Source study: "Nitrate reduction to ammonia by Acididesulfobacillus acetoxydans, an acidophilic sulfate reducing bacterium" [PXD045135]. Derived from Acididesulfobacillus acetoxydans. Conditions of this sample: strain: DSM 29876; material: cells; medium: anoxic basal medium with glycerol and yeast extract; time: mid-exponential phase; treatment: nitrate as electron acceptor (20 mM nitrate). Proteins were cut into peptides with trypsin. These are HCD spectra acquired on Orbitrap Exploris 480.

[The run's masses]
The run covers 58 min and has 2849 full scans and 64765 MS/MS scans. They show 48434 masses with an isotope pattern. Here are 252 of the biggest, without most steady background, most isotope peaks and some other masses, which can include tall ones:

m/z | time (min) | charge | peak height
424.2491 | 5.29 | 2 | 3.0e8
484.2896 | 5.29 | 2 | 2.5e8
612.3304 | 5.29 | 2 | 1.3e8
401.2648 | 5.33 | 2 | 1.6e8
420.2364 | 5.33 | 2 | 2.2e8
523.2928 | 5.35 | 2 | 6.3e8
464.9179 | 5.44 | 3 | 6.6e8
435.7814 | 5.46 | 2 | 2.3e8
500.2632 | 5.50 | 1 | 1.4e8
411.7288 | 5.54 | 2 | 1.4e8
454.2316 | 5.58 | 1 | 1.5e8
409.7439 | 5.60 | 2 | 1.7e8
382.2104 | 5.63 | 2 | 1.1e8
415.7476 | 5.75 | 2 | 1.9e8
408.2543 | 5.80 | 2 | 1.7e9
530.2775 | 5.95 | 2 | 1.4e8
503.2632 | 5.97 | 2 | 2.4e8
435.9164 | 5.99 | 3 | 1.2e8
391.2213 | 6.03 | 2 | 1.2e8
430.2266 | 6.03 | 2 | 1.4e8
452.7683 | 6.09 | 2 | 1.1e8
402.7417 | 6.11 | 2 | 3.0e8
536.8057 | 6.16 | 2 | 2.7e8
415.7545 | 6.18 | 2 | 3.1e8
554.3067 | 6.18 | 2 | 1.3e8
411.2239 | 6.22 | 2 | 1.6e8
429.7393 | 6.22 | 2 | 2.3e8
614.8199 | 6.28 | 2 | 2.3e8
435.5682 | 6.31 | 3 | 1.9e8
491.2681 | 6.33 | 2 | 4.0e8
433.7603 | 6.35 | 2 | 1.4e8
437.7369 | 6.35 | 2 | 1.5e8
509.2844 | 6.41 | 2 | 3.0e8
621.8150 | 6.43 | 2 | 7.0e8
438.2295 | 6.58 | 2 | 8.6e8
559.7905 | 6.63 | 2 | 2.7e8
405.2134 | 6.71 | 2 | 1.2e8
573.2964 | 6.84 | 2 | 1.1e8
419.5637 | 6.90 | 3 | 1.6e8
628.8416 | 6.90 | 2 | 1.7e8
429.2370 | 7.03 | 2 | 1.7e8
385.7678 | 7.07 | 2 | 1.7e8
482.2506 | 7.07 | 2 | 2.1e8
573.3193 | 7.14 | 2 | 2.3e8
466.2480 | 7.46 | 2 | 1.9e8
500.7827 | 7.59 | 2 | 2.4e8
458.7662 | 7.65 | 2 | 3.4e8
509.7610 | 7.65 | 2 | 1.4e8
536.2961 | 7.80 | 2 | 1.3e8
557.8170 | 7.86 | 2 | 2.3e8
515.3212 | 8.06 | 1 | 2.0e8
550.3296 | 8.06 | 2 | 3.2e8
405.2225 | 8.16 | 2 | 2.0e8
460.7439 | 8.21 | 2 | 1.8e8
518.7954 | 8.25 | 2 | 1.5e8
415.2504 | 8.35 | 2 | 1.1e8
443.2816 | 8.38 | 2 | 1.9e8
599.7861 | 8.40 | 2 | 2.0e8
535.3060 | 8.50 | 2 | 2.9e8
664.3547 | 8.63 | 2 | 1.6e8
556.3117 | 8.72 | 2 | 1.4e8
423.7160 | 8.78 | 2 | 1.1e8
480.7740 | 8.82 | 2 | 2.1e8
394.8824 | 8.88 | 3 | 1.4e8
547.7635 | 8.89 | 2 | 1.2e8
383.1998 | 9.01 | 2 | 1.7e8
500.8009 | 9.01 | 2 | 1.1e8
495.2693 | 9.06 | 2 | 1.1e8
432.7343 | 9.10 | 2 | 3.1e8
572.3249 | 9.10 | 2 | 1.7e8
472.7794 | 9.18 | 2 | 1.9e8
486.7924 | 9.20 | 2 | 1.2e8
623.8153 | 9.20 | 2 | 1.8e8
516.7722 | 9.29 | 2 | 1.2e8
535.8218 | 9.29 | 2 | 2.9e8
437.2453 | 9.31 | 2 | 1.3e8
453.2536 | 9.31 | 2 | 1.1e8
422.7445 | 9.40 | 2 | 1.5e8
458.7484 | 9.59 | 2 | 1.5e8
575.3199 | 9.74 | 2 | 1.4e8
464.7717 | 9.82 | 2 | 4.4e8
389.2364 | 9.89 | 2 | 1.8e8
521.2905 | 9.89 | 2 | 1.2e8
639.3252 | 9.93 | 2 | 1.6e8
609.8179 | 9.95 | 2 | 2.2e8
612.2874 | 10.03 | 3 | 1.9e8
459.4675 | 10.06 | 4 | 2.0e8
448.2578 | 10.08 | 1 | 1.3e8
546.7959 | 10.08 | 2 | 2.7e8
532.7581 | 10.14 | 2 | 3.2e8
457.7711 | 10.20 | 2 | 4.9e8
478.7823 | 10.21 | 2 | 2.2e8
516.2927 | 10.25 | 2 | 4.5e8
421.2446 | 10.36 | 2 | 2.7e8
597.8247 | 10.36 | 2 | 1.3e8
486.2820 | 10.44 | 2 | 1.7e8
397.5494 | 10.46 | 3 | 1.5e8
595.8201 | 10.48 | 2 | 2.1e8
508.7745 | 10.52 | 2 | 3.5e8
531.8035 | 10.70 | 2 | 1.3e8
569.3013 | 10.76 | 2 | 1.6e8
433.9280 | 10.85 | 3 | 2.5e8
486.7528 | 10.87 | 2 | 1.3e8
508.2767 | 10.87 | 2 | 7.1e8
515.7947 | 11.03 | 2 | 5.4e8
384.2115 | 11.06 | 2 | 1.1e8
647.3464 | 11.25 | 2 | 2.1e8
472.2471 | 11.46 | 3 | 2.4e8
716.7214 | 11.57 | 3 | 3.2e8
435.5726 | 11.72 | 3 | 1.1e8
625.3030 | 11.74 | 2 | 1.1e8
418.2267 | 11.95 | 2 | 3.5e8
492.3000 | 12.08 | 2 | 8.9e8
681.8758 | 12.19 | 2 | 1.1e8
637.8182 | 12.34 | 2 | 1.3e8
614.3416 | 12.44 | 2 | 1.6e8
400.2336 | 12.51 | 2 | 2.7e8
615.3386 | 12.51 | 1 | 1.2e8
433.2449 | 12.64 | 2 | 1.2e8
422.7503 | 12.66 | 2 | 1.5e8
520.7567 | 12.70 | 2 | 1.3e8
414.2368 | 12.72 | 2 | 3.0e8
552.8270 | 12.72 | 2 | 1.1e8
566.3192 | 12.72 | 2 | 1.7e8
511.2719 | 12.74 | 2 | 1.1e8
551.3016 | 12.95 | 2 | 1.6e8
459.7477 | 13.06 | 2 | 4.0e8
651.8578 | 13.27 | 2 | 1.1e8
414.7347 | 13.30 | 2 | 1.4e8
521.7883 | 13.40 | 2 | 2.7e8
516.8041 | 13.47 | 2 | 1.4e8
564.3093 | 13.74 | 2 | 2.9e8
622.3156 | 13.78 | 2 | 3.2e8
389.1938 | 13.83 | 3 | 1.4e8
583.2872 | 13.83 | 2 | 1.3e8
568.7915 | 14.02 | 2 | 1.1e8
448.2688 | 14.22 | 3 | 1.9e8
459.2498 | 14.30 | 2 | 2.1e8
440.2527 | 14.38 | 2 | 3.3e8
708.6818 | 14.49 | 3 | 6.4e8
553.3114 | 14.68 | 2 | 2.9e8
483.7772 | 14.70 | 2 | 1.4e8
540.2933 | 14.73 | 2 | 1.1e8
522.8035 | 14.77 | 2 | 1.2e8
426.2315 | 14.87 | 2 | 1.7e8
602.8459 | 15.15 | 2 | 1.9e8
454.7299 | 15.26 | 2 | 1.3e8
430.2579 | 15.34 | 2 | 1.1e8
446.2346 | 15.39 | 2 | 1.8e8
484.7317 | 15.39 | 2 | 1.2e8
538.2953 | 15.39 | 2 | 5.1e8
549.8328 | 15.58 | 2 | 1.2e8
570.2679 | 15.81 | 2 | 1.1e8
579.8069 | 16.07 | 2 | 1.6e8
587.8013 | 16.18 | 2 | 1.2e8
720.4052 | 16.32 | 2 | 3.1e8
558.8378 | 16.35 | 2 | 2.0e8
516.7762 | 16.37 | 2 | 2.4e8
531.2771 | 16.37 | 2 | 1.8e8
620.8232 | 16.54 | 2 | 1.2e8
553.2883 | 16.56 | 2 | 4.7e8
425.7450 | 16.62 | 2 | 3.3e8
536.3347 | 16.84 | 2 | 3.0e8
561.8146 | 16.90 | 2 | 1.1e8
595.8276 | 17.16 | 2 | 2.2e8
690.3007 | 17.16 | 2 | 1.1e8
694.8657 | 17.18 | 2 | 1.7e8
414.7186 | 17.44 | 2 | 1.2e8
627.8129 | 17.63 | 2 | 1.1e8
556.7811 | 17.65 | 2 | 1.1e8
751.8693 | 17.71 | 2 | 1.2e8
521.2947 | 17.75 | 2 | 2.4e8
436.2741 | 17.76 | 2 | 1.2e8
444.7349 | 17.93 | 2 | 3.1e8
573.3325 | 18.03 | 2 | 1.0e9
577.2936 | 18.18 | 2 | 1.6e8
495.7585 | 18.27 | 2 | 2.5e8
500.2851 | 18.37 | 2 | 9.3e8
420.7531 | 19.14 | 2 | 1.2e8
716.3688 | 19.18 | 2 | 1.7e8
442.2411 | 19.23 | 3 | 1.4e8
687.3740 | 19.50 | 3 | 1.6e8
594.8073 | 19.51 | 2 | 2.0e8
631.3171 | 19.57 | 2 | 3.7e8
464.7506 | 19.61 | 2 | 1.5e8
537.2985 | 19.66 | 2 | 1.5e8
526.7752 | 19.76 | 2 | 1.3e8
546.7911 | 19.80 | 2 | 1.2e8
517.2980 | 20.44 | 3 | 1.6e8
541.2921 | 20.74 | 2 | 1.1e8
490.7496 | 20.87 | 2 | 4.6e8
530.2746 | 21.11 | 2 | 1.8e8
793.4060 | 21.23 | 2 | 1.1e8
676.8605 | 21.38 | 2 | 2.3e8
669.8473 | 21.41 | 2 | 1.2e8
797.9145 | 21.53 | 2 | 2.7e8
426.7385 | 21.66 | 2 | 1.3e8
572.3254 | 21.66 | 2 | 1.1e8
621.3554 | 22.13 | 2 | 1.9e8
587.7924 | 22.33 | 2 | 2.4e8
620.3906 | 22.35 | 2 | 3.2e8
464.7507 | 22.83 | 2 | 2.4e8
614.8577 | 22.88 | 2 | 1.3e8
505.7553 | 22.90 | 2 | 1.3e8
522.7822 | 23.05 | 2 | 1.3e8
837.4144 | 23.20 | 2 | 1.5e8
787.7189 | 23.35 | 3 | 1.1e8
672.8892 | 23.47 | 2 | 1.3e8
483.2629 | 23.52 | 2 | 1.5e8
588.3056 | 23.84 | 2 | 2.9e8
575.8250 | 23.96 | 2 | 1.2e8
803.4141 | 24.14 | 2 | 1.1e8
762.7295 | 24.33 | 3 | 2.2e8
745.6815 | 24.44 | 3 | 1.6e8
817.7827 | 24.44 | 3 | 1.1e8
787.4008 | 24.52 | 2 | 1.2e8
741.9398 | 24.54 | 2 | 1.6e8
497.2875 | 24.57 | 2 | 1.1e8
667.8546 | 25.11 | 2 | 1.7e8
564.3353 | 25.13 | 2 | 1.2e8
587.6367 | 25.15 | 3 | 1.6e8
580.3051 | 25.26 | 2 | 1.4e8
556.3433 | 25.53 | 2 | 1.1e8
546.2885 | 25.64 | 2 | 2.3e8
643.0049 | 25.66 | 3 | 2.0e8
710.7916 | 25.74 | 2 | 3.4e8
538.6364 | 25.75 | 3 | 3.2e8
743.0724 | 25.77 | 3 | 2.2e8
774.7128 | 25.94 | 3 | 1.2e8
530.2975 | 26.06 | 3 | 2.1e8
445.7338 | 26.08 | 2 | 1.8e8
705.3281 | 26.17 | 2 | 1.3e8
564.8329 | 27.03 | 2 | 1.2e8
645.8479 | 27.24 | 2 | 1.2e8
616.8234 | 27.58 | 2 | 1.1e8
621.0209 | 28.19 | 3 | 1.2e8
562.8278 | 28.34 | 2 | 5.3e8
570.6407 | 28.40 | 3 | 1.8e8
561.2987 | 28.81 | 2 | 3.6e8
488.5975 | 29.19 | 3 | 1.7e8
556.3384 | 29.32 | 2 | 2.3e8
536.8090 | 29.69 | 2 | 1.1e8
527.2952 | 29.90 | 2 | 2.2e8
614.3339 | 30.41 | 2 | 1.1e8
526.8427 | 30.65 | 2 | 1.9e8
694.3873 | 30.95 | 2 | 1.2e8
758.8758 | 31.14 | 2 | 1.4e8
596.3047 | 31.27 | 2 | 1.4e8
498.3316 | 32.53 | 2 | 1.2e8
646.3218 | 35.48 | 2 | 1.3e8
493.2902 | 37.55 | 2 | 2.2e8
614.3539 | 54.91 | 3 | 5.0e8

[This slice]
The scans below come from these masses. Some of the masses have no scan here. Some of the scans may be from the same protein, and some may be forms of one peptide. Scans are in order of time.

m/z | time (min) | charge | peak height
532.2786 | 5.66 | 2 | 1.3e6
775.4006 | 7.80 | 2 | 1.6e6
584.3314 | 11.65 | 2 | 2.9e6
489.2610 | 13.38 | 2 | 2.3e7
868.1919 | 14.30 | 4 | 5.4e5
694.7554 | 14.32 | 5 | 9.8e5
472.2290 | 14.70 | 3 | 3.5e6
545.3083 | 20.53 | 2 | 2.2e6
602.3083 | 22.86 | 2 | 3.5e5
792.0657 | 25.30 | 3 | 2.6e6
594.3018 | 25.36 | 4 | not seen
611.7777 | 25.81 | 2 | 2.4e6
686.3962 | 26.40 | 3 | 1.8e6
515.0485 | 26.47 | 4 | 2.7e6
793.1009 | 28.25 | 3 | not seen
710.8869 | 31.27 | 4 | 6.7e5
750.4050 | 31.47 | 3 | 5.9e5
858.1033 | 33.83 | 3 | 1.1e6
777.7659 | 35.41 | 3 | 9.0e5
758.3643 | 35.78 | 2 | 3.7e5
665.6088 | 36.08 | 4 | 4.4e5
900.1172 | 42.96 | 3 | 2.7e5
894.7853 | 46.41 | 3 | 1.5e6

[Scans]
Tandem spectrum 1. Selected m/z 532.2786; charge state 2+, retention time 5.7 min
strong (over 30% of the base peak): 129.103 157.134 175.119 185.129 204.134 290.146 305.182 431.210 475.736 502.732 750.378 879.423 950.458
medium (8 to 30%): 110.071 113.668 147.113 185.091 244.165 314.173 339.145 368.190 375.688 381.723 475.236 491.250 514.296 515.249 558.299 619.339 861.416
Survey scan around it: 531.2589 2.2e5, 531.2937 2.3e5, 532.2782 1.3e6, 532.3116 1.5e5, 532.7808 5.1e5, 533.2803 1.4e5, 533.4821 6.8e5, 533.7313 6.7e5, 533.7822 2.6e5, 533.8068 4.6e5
ID: IAEMKTGEGK
Estimated confidence: 0.99
Next best: none close
Explained peaks:
  147.113 y1
  204.134 y2
  491.250 y5
  619.339 y6
  750.378 y7
  375.688 y7++
  879.423 y8
  950.458 y9
  475.736 y9++
  185.129 b2
  314.173 b3
  129.103 y1-H2O
  861.416 y8-H2O
  431.210 y8-H2O++
  157.134 a2

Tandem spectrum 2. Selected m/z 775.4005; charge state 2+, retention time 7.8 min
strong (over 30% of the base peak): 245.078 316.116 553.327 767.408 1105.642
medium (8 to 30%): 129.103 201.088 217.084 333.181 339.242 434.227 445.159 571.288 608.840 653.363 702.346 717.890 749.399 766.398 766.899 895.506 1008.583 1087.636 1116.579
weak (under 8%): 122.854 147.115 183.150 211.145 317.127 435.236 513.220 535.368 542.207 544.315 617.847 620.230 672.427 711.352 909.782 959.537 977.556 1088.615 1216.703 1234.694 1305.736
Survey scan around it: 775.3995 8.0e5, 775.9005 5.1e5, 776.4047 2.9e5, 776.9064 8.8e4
ID: DEAEPLKPVHTGEK
Estimated confidence: 0.99
Next best: none close
Explained peaks:
  147.115 y1
  333.181 y3
  434.227 y4
  571.288 y5
  767.408 y7
  895.506 y8
  1008.583 y9
  1105.642 y10
  553.327 y10++
  1234.694 y11
  617.847 y11++
  1305.736 y12
  653.363 y12++
  717.890 y13++
  245.078 b2
  316.116 b3
  445.159 b4
  542.207 b5
  1116.579 b10
  702.346 b13++
  129.103 y1-H2O
  749.399 y7-H2O
  1087.636 y10-H2O
  1088.615 y10-NH3
  544.315 y10-H2O++
  608.840 y11-H2O++
  217.084 a2
  766.398 p-H2O++
  766.899 p-NH3++
  183.150 internal-PL-CO
  201.088 internal-EA
  211.145 internal-PL
  339.242 internal-PLK
  435.236 internal-PVHT
  535.368 internal-PLKPV
  672.427 internal-PLKPVH

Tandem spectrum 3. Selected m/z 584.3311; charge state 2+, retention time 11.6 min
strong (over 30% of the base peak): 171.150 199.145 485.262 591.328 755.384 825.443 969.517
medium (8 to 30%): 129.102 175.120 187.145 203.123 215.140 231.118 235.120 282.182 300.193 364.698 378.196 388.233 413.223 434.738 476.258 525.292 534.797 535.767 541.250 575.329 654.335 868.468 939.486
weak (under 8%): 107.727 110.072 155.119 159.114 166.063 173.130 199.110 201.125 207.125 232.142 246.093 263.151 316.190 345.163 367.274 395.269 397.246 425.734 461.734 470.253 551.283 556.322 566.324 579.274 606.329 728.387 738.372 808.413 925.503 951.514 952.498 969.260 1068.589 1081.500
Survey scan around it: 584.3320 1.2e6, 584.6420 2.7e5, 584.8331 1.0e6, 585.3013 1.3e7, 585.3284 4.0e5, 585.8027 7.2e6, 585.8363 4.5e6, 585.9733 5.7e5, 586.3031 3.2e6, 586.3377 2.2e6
ID: VVTLTEHGVGR
Estimated confidence: 0.99
Next best: none close
Explained peaks:
  175.120 y1
  232.142 y2
  388.233 y4
  525.292 y5
  263.151 y5++
  654.335 y6
  755.384 y7
  378.196 y7++
  868.468 y8
  434.738 y8++
  969.517 y9
  485.262 y9++
  1068.589 y10
  534.797 y10++
  199.145 b2
  300.193 b3
  425.734 y8-H2O++
  951.514 y9-H2O
  952.498 y9-NH3
  476.258 y9-H2O++
  282.182 b3-H2O
  395.269 b4-H2O
  171.150 a2
  575.329 p-H2O++
  173.130 internal-VT-CO
  187.145 internal-TL-CO
  201.125 internal-VT
  215.140 internal-TL
  316.190 internal-TLT
  110.072 imm H
Likely interfering peptide: VMNPHPFTAR, charge 2, m/z 585.30; its peaks: b2 231.118, b3 345.163, b5 579.274, y5 591.328, y6 728.387, y7 825.443, y8 939.486

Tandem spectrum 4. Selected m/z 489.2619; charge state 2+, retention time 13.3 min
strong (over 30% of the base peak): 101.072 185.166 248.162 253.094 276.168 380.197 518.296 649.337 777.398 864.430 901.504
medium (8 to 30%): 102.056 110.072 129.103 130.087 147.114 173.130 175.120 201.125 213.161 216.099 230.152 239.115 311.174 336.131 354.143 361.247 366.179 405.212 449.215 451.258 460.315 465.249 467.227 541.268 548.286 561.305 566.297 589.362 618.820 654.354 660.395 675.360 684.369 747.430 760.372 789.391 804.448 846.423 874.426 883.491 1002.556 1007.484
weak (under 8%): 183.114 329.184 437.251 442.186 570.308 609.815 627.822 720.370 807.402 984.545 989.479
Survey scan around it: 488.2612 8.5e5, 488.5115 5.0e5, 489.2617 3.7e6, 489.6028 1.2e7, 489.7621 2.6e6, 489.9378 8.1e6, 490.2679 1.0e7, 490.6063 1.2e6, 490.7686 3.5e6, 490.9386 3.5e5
ID: LSQMLETR
Estimated confidence: 0.99
Next best: none close
Explained peaks:
  175.120 y1
  276.168 y2
  405.212 y3
  518.296 y4
  649.337 y5
  777.398 y6
  864.430 y7
  201.125 b2
  329.184 b3
  760.372 y6-NH3
  380.197 y6-H2O++
  846.423 y7-H2O
  183.114 b2-H2O
  311.174 b3-H2O
  173.130 a2
  101.072 imm Q
  102.056 imm E
Likely interfering peptide: VLDHTPGSAEVLTK, charge 3, m/z 489.60; its peaks: y1 147.114, b2 213.161, y2 248.162, y3 361.247, y4 460.315, b4 465.249, b5 566.297, y5 589.362, y6 660.395, b7 720.370, y7 747.430, y8 804.448, b8 807.402, y9 901.504, y10 1002.556, b10 1007.484

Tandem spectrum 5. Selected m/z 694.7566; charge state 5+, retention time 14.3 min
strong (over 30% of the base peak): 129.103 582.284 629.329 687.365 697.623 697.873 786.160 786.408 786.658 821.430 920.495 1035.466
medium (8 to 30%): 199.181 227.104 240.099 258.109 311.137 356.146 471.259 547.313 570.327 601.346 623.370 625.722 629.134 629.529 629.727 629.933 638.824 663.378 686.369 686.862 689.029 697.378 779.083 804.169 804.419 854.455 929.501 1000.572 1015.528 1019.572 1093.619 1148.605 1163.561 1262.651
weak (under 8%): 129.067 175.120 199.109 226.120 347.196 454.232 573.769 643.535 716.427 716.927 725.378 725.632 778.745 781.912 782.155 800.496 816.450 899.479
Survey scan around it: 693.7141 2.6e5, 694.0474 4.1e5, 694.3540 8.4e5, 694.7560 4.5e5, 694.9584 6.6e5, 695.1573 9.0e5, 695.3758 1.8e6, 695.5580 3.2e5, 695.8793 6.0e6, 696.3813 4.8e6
ID: EQAPEEPQNLSTNRDEAEPLKPVHTGEKIGR
Estimated confidence: 0.90
Next best: none close
Explained peaks:
  175.120 y1
  1093.619 y10
  547.313 y10++
  716.427 y13++
  778.745 y21+++
  854.455 y23+++
  929.501 y25+++
  1015.528 y27+++
  258.109 b2
  240.099 b2-H2O
  311.137 b3-H2O
  716.927 y13++ isotope
  779.083 y21+++ isotope

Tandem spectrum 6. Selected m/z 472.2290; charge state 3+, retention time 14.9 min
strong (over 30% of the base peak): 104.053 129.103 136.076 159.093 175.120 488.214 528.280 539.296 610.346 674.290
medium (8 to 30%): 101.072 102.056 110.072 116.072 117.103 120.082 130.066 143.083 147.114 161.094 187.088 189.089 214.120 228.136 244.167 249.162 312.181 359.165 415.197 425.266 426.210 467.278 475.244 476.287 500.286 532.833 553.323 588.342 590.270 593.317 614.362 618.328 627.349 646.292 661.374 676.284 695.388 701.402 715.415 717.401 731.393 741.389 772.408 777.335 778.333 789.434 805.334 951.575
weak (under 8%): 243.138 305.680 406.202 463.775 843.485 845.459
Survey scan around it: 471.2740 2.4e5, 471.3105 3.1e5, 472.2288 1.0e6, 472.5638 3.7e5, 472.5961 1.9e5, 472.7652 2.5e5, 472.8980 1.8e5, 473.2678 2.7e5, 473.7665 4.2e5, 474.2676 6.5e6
ID: RDSEWMGQIHR
Estimated confidence: 0.99
Next best: none close
Explained peaks:
  175.120 y1
  312.181 y2
  425.266 y3
  553.323 y4
  610.346 y5
  305.680 y5++
  741.389 y6
  488.214 b4
  674.290 b5
  805.334 b6
  593.317 y5-NH3
  777.335 a6
  101.072 imm Q
  102.056 imm E
  104.053 imm M
  110.072 imm H
  159.093 imm W
Likely interfering peptide: RPDGIVGMDYHR, charge 3, m/z 472.57; its peaks: b4 426.210, y3 475.244, b5 539.296, y4 590.270, b7 695.388, y6 778.333

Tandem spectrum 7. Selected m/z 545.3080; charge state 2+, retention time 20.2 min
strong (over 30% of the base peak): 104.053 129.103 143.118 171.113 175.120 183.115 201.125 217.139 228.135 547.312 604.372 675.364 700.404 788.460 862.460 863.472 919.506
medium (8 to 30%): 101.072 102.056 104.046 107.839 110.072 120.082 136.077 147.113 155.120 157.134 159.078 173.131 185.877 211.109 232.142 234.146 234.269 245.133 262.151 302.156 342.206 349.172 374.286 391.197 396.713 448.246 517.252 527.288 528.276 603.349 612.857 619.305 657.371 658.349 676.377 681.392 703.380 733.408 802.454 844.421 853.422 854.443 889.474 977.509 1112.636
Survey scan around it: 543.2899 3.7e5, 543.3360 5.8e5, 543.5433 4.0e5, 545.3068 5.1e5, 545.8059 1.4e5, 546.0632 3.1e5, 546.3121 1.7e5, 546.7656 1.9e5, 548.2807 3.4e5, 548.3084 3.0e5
ID: AVMLQVVDSK
Estimated confidence: 0.99
Next best: none close
Explained peaks:
  147.113 y1
  234.146 y2
  349.172 y3
  448.246 y4
  547.312 y5
  675.364 y6
  788.460 y7
  919.506 y8
  171.113 b2
  302.156 b3
  129.103 y1-H2O
  657.371 y6-H2O
  658.349 y6-NH3
  143.118 a2
  101.072 imm Q
  104.053 imm M
Likely interfering peptide: INYPLVSER, charge 2, m/z 545.80; its peaks: y1 175.120, b2 228.135, b3 391.197, y5 603.349, b6 700.404, y7 863.472, y8 977.509

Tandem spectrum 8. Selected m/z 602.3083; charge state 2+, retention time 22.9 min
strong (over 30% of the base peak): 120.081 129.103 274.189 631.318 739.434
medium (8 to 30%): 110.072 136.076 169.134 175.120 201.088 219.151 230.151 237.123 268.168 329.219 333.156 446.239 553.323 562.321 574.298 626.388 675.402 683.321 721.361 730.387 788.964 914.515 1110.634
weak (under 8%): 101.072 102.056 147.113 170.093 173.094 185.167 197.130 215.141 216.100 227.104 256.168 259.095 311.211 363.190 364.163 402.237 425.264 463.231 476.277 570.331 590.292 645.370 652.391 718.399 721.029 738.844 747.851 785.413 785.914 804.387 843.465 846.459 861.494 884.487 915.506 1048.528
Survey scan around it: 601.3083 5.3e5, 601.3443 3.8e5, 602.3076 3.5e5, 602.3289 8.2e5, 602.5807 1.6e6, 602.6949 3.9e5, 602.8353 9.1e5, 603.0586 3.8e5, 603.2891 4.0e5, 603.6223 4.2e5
ID: EEVQELLTDK
Estimated confidence: 0.90
Next best: none close
Explained peaks:
  147.113 y1
  363.190 y3
  476.277 y4
  718.399 y6
  846.459 y7
  259.095 b2
  129.103 y1-H2O
  102.056 a1
  101.072 imm Q
Likely interfering peptide: GGTYPEHVVIDKPVALVGQGDVR, charge 4, m/z 602.33; its peaks: y1 175.120, b3 216.100, y2 274.189, y4 446.239, y5 574.298, y6 631.318, y7 730.387, y9 914.515, y11 1110.634

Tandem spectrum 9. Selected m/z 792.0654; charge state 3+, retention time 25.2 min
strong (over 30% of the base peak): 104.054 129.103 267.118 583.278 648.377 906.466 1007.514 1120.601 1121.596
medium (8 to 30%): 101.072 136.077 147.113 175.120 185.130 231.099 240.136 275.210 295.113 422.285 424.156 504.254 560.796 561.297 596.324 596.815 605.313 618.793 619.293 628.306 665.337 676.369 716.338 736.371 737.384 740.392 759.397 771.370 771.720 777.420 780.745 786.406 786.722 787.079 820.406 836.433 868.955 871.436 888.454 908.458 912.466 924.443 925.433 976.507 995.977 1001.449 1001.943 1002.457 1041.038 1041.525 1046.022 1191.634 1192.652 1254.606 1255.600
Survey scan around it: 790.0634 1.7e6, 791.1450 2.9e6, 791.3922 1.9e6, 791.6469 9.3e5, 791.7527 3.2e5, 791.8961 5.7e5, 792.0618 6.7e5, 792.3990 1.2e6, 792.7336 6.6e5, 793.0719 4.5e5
ID: MYEKLAGMTGTALTEEPEFKK
Estimated confidence: 0.99
Next best: none close
Explained peaks:
  147.113 y1
  275.210 y2
  422.285 y3
  648.377 y5
  777.420 y6
  906.466 y7
  1007.514 y8
  504.254 y8++
  1120.601 y9
  560.796 y9++
  1191.634 y10
  596.324 y10++
  295.113 b2
  424.156 b3
  665.337 b5
  736.371 b6
  924.443 b8
  1254.606 b12
  129.103 y1-H2O
  759.397 y6-H2O
  888.454 y7-H2O
  583.278 b11-H2O++
  618.793 b12-H2O++
  619.293 b12-NH3++
  267.118 a2
  786.406 p-NH3+++
  185.130 internal-LA
  231.099 internal-TE
  104.054 imm M
  136.077 imm Y
  561.297 y9++ isotope
  1121.596 y9 isotope
  1255.600 b12 isotope

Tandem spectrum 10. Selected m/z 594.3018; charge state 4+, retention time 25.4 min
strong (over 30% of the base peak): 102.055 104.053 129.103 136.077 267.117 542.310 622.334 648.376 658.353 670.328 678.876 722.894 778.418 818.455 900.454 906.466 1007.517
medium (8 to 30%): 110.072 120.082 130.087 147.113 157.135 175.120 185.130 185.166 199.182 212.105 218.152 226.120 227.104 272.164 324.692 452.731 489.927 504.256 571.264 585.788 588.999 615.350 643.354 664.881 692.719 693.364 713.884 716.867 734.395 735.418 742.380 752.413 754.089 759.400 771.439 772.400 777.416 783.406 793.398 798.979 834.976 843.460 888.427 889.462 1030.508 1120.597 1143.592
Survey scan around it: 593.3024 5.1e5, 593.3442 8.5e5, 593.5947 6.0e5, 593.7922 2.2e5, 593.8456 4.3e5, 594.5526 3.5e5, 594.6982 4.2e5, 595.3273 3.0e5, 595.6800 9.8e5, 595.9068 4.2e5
The same neutral mass as scan 9, at another charge and at about the same time. The peaks in common include that scan's y1, y5, y6, y7, y8, y8++ and y9.
ID: MYEKLAGMTGTALTEEPEFKK
Estimated confidence: 0.90
Next best: none close
Explained peaks:
  147.113 y1
  648.376 y5
  324.692 y5++
  777.416 y6
  906.466 y7
  1007.517 y8
  504.256 y8++
  1120.597 y9
  793.398 b7
  129.103 y1-H2O
  130.087 y1-NH3
  759.400 y6-H2O
  716.867 y13-H2O++
  267.117 a2
  102.055 imm E
  104.053 imm M
  120.082 imm F
  136.077 imm Y

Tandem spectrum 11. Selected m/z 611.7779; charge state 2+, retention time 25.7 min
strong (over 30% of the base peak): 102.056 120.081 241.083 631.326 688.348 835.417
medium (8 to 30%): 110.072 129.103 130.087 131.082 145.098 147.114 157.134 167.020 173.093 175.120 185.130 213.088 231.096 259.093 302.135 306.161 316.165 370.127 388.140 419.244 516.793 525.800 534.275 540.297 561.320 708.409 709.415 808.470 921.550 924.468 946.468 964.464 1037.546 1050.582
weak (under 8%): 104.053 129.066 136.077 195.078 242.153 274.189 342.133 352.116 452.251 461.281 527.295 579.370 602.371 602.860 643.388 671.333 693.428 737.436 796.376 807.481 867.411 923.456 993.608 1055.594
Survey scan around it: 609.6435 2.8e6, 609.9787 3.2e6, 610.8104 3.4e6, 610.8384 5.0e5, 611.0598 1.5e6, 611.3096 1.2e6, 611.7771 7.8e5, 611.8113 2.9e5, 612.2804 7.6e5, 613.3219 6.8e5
ID: EEEFGPDLMR
Estimated confidence: 0.99
Next best: none close
Explained peaks:
  175.120 y1
  306.161 y2
  419.244 y3
  534.275 y4
  631.326 y5
  316.165 y5++
  688.348 y6
  835.417 y7
  964.464 y8
  259.093 b2
  388.140 b3
  241.083 b2-H2O
  370.127 b3-H2O
  102.056 a1
  231.096 a2
  213.088 internal-PD
  104.053 imm M
  120.081 imm F

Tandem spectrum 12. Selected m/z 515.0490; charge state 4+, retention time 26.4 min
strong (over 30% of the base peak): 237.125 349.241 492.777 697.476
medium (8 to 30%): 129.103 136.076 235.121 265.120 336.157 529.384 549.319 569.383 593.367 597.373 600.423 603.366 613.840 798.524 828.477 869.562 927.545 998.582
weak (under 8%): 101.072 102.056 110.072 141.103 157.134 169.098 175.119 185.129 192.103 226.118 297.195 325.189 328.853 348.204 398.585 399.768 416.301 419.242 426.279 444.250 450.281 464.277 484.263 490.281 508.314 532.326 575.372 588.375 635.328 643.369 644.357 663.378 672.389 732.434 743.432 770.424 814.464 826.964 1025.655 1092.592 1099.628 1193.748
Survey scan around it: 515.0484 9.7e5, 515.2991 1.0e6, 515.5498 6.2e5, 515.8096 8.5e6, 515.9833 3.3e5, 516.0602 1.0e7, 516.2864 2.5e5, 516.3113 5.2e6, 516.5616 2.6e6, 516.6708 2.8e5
ID: IYKLDVVEIPTNRPMIR
Estimated confidence: 0.99
Next best: none close
Explained peaks:
  175.119 y1
  419.242 y3
  444.250 y7++
  492.777 y8++
  328.853 y8+++
  549.319 y9++
  613.840 y10++
  663.378 y11++
  770.424 y13++
  826.964 y14++
  732.434 b6
  484.263 y8-NH3++
  102.056 imm E
  136.076 imm Y
Likely interfering peptide: TYAIAPHIPAGVATPAILRK, charge 4, m/z 515.81; its peaks: b2 265.120, b3 336.157, y3 416.301, y4 529.384, y5 600.423, y6 697.476, y7 798.524, y8 869.562, y10 1025.655, b11 1092.592, y12 1193.748

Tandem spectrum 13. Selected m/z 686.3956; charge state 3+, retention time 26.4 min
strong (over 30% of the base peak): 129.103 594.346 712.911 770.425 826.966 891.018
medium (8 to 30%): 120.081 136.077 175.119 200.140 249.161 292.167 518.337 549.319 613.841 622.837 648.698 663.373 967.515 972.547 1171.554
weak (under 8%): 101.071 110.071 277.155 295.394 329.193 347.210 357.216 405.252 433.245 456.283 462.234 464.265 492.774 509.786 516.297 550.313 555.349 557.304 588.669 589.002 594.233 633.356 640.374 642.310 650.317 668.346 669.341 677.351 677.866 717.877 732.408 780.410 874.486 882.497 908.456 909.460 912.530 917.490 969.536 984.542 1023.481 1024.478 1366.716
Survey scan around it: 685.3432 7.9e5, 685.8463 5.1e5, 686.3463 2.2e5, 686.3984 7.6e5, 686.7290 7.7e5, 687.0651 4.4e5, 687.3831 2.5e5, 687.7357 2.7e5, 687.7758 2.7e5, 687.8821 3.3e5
The same neutral mass as scan 12, at another charge and at about the same time. Shared peaks include that scan's y1, y8++, y9++, y10++, y11++, y13++ and y14++.
ID: IYKLDVVEIPTNRPMIR
Estimated confidence: 0.99
Next best: none close
Explained peaks:
  175.119 y1
  516.297 y4
  984.542 y8
  492.774 y8++
  549.319 y9++
  613.841 y10++
  663.373 y11++
  712.911 y12++
  770.425 y13++
  826.966 y14++
  891.018 y15++
  594.346 y15+++
  972.547 y16++
  648.698 y16+++
  277.155 b2
  405.252 b3
  518.337 b4
  633.356 b5
  967.515 y8-NH3
  882.497 y15-NH3++
  249.161 a2
  292.167 internal-YK
  357.216 internal-KLD
  456.283 internal-KLDV
  136.077 imm Y
Likely interfering peptide: AKFDETVDAAFR, charge 2, m/z 685.34; its peaks: b2 200.140, b3 347.210, b4 462.234, y4 464.265, y8 908.456, y9 1023.481

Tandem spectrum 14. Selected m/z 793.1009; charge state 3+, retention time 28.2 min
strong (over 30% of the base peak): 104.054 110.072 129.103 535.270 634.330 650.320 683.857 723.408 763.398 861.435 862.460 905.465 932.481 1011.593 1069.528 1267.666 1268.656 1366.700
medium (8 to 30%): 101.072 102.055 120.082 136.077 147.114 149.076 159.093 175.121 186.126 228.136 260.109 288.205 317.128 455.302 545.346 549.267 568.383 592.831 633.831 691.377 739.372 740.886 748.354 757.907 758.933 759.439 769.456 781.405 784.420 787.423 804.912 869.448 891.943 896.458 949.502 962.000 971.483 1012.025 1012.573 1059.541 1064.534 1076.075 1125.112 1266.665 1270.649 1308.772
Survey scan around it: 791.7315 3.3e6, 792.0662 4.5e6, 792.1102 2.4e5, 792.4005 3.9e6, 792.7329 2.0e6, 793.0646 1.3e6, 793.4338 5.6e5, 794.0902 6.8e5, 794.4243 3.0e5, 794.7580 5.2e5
ID: KVQVINSLEPSIHALSDEELR
Estimated confidence: 0.99
Next best: none close
Explained peaks:
  175.121 y1
  288.205 y2
  748.354 y6
  861.435 y7
  932.481 y8
  1069.528 y9
  535.270 y9++
  1366.700 y12
  683.857 y12++
  804.912 y14++
  905.465 y16++
  962.000 y17++
  1125.112 y20++
  455.302 b4
  568.383 b5
  769.456 b7
  1011.593 b9
  1308.772 b12
  723.408 b13++
  758.933 b14++
  739.372 y13-H2O++
  896.458 y16-H2O++
  787.423 p-NH3+++
  228.136 internal-VQ
  101.072 imm Q
  102.055 imm E
  110.072 imm H
  759.439 b14++ isotope

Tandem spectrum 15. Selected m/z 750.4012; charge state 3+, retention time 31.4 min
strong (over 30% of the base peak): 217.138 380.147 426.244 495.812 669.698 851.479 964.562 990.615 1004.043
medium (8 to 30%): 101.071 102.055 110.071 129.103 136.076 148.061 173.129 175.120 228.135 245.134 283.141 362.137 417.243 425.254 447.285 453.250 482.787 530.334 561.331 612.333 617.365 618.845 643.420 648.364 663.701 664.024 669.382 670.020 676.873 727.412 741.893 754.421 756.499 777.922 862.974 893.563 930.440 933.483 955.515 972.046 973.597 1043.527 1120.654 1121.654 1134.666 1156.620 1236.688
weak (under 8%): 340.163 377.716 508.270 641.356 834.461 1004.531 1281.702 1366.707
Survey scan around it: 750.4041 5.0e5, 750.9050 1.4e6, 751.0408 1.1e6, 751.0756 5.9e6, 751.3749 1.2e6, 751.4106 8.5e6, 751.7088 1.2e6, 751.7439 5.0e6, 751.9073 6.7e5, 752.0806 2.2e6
Against scan 14, this peptide measures about 128.10 Da lighter. The peaks in common include scan 14's y1 and y12. Moved by the same mass: that scan's b7 to 641.356 (b6 here).
ID: VQVINSLEPSIHALSDEELR
Estimated confidence: 0.90
Next best: none close
Explained peaks:
  175.120 y1
  417.243 y3
  1366.707 y12
  228.135 b2
  641.356 b6
  101.071 imm Q
  102.055 imm E
  110.071 imm H
Likely interfering peptide: YTDMPHLLLLER, charge 2, m/z 750.90; its peaks: b3 380.147, y4 530.334, y5 643.420, y6 756.499, y7 893.563, y8 990.615, y9 1121.654, y10 1236.688

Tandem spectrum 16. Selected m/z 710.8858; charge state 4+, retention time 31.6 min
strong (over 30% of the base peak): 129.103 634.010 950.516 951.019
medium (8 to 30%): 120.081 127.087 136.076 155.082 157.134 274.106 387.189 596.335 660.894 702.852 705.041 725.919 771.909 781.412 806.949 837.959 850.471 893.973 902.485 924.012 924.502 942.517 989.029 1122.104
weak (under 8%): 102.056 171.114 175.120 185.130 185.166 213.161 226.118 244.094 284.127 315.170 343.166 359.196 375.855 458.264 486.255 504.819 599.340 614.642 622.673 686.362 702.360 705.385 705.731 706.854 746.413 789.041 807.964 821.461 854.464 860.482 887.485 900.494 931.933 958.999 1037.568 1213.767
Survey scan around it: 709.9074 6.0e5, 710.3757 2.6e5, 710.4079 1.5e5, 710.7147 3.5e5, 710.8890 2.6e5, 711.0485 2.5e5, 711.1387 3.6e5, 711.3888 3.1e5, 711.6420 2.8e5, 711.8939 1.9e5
ID: GTDIVLGEGVPQLGGLHIIGTERHESR
Estimated confidence: 0.90
Next best: none close
Explained peaks:
  175.120 y1
  781.412 y14++
  837.959 y15++
  950.516 y17++
  634.010 y17+++
  274.106 b3
  387.189 b4
  486.255 b5
  599.340 b6
  359.196 a4
  458.264 a5
  244.094 internal-GEG
  343.166 internal-GEGV
  102.056 imm E
  951.019 y17++ isotope

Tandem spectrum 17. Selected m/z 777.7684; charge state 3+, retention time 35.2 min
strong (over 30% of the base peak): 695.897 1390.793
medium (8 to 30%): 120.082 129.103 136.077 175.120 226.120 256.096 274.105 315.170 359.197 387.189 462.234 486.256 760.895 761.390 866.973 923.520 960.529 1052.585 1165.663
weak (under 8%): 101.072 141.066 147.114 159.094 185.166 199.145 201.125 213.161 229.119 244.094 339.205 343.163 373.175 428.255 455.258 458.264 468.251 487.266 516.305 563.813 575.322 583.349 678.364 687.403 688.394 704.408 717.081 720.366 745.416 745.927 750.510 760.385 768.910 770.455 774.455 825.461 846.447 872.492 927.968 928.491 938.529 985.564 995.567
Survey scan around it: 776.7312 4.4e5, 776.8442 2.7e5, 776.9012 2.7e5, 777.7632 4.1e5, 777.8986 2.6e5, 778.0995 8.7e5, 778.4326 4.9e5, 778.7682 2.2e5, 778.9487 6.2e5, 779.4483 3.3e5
Compared with scan 16, this peptide measures about 509.23 Da lighter. Recurring here: scan 16's b3, b4, b5 and y1. Moved by the same mass, divided by the ion's charge: scan 16's y15++ to 583.349 (y11++ here), y17++ to 695.897 (y13++ here).
ID: GTDIVLGEGVPQLGGLHIIGTER
Estimated confidence: 0.99
Next best: none close
Explained peaks:
  175.120 y1
  462.234 y4
  575.322 y5
  688.394 y6
  825.461 y7
  938.529 y8
  995.567 y9
  1052.585 y10
  1165.663 y11
  583.349 y11++
  1390.793 y13
  695.897 y13++
  745.416 y14++
  866.973 y17++
  923.520 y18++
  274.105 b3
  387.189 b4
  486.256 b5
  141.066 b2-H2O
  256.096 b3-H2O
  468.251 b5-H2O
  359.197 a4
  458.264 a5
  185.166 internal-IV-CO
  201.125 internal-DI-CO
  213.161 internal-IV
  226.120 internal-PQ
  229.119 internal-DI
  244.094 internal-GEG
  339.205 internal-PQL
  343.163 internal-GEGV
  101.072 imm Q

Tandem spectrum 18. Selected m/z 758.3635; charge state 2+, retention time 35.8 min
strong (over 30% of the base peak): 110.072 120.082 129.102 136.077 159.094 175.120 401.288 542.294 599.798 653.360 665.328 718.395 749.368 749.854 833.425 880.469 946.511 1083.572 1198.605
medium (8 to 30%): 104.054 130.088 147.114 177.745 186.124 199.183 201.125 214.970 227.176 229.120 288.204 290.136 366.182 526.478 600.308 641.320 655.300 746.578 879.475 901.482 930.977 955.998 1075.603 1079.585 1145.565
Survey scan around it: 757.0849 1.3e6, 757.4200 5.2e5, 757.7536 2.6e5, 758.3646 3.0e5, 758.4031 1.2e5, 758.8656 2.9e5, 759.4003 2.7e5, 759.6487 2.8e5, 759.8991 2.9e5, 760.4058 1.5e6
ID: WMDHLDAMDLLR
Estimated confidence: 0.99
Next best: none close
Explained peaks:
  175.120 y1
  288.204 y2
  401.288 y3
  718.395 y6
  833.425 y7
  946.511 y8
  1083.572 y9
  542.294 y9++
  1198.605 y10
  599.798 y10++
  665.328 y11++
  290.136 a2
  749.368 p-H2O++
  749.854 p-NH3++
  199.183 internal-LL-CO
  201.125 internal-LD-CO
  227.176 internal-LL
  229.120 internal-LD
  366.182 internal-DHL
  104.054 imm M
  110.072 imm H
  159.094 imm W

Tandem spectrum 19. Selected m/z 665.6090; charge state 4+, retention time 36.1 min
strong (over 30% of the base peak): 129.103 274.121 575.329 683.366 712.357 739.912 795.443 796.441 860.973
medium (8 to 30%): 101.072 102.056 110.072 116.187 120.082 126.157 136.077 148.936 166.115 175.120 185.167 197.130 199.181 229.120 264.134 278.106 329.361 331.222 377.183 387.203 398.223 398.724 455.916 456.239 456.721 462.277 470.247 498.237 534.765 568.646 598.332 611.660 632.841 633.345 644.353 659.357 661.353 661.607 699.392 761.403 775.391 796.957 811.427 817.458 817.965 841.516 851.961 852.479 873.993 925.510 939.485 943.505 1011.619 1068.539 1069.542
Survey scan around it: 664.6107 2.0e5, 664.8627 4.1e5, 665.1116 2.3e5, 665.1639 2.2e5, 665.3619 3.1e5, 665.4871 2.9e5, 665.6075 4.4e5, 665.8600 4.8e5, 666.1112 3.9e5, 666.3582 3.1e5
ID: [-17.0265]-QLTKEEVQELLTDKAVELYDRR
Estimated confidence: 0.90
Next best: none close
Explained peaks:
  175.120 y1
  331.222 y2
  166.115 y2++
  575.329 y9++
  632.841 y10++
  683.366 y11++
  455.916 y11+++
  739.912 y12++
  796.441 y13++
  860.973 y14++
  712.357 b6
  811.427 b7
  939.485 b8
  470.247 b8++
  1068.539 b9
  534.765 b9++
  851.961 y14-H2O++
  197.130 a2
  661.353 p-NH3++++
  229.120 internal-EV
  101.072 imm Q
  102.056 imm E
  136.077 imm Y
  633.345 y10++ isotope
  661.607 p-NH3++++ isotope
  1069.542 b9 isotope

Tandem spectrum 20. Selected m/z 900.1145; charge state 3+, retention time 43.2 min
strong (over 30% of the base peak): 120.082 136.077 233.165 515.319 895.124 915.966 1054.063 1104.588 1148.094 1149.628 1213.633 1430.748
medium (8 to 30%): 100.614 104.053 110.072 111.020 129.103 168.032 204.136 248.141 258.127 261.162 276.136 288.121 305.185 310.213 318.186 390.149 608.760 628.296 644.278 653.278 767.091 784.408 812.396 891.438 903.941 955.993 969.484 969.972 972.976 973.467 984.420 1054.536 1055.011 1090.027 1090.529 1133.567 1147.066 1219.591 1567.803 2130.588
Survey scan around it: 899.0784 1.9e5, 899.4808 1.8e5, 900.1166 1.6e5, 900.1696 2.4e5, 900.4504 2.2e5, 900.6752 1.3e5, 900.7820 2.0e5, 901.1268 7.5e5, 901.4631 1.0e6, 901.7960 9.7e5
ID: LFGSENIM[+15.9949]GIMDKLGMDDTVPIASK
Estimated confidence: 0.45
Next best: LFGSENIMGIM[+15.9949]DKLGMDDTVPIASK (confidence 0.40)
Explained peaks, taking the likeliest candidate:
  305.185 y3
  515.319 y5
  1133.567 y11
  969.484 y18++
  1219.591 y23++
  261.162 b2
  318.186 b3
  129.103 y1-H2O
  233.165 a2
  310.213 internal-VPI
  104.053 imm M
  120.082 imm F

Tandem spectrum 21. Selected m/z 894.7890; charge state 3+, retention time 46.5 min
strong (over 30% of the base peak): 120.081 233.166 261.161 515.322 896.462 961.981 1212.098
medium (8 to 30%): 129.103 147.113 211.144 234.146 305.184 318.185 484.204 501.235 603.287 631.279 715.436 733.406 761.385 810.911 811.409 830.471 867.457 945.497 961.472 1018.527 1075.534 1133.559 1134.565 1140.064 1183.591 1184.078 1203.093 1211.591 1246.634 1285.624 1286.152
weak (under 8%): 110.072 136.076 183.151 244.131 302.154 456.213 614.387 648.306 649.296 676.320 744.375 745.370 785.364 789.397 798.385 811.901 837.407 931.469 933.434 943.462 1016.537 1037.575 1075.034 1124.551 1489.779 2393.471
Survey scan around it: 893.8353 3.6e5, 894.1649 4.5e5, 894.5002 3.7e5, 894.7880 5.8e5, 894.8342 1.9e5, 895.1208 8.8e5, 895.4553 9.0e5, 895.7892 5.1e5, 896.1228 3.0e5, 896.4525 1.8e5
ID: LFGSENIMGIMDKLGMDDTVPIASK
Estimated confidence: 0.99
Next best: none close
Explained peaks:
  147.113 y1
  234.146 y2
  305.184 y3
  515.322 y5
  614.387 y6
  715.436 y7
  830.471 y8
  945.497 y9
  1133.559 y11
  1246.634 y12
  1489.779 y14
  745.370 y14++
  810.911 y15++
  867.457 y16++
  961.472 y18++
  1075.034 y20++
  1211.591 y23++
  261.161 b2
  318.185 b3
  648.306 b6
  761.385 b7
  129.103 y1-H2O
  1203.093 y23-NH3++
  631.279 b6-NH3
  744.375 b7-NH3
  233.166 a2
  183.151 internal-PI-CO
  211.144 internal-PI
  244.131 internal-DK
  302.154 internal-IMG
  120.081 imm F
  1075.534 y20++ isotope
  1134.565 y11 isotope

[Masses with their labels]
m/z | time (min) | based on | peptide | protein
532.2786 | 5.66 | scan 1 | IAEMKTGEGK | secA
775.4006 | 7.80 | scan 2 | DEAEPLKPVHTGEK | secA
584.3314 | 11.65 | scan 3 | VVTLTEHGVGR | secA
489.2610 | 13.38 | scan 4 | LSQMLETR | secA
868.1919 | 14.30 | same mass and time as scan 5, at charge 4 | EQAPEEPQNLSTNRDEAEPLKPVHTGEKIGR | secA
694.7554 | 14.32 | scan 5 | EQAPEEPQNLSTNRDEAEPLKPVHTGEKIGR | secA
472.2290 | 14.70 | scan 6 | RDSEWMGQIHR | secA
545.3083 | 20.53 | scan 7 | AVMLQVVDSK | secA
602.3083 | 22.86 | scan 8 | EEVQELLTDK | secA
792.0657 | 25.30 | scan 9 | MYEKLAGMTGTALTEEPEFKK | secA
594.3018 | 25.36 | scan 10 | MYEKLAGMTGTALTEEPEFKK | secA
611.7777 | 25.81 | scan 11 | EEEFGPDLMR | secA
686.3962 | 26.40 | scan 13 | IYKLDVVEIPTNRPMIR | secA
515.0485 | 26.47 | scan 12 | IYKLDVVEIPTNRPMIR | secA
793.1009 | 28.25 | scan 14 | KVQVINSLEPSIHALSDEELR | secA
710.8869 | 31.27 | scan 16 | GTDIVLGEGVPQLGGLHIIGTERHESR | secA
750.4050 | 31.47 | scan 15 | VQVINSLEPSIHALSDEELR | secA
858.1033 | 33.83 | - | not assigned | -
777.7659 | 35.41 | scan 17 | GTDIVLGEGVPQLGGLHIIGTER | secA
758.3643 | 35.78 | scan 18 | WMDHLDAMDLLR | secA
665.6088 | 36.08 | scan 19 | [-17.0265]-QLTKEEVQELLTDKAVELYDRR | secA
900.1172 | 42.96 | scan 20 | LFGSENIM[+15.9949]GIMDKLGMDDTVPIASK (site uncertain) | secA
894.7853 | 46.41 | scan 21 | LFGSENIMGIMDKLGMDDTVPIASK | secA

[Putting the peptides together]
- Scans 1, 2, 3, 4, 5, 6, 7, 8, 9, 10, 11, 12, 13, 14, 15, 16, 17, 18, 19, 20 and 21: 18 peptides of Protein translocase subunit SecA (secA, A0ABM9R9V2). These scans cover residues 24-44, 99-108, 138-148, 260-270, 365-402, 447-454, 492-518, 550-574, 680-711, 716-737 and 786-816 of its 836 residues.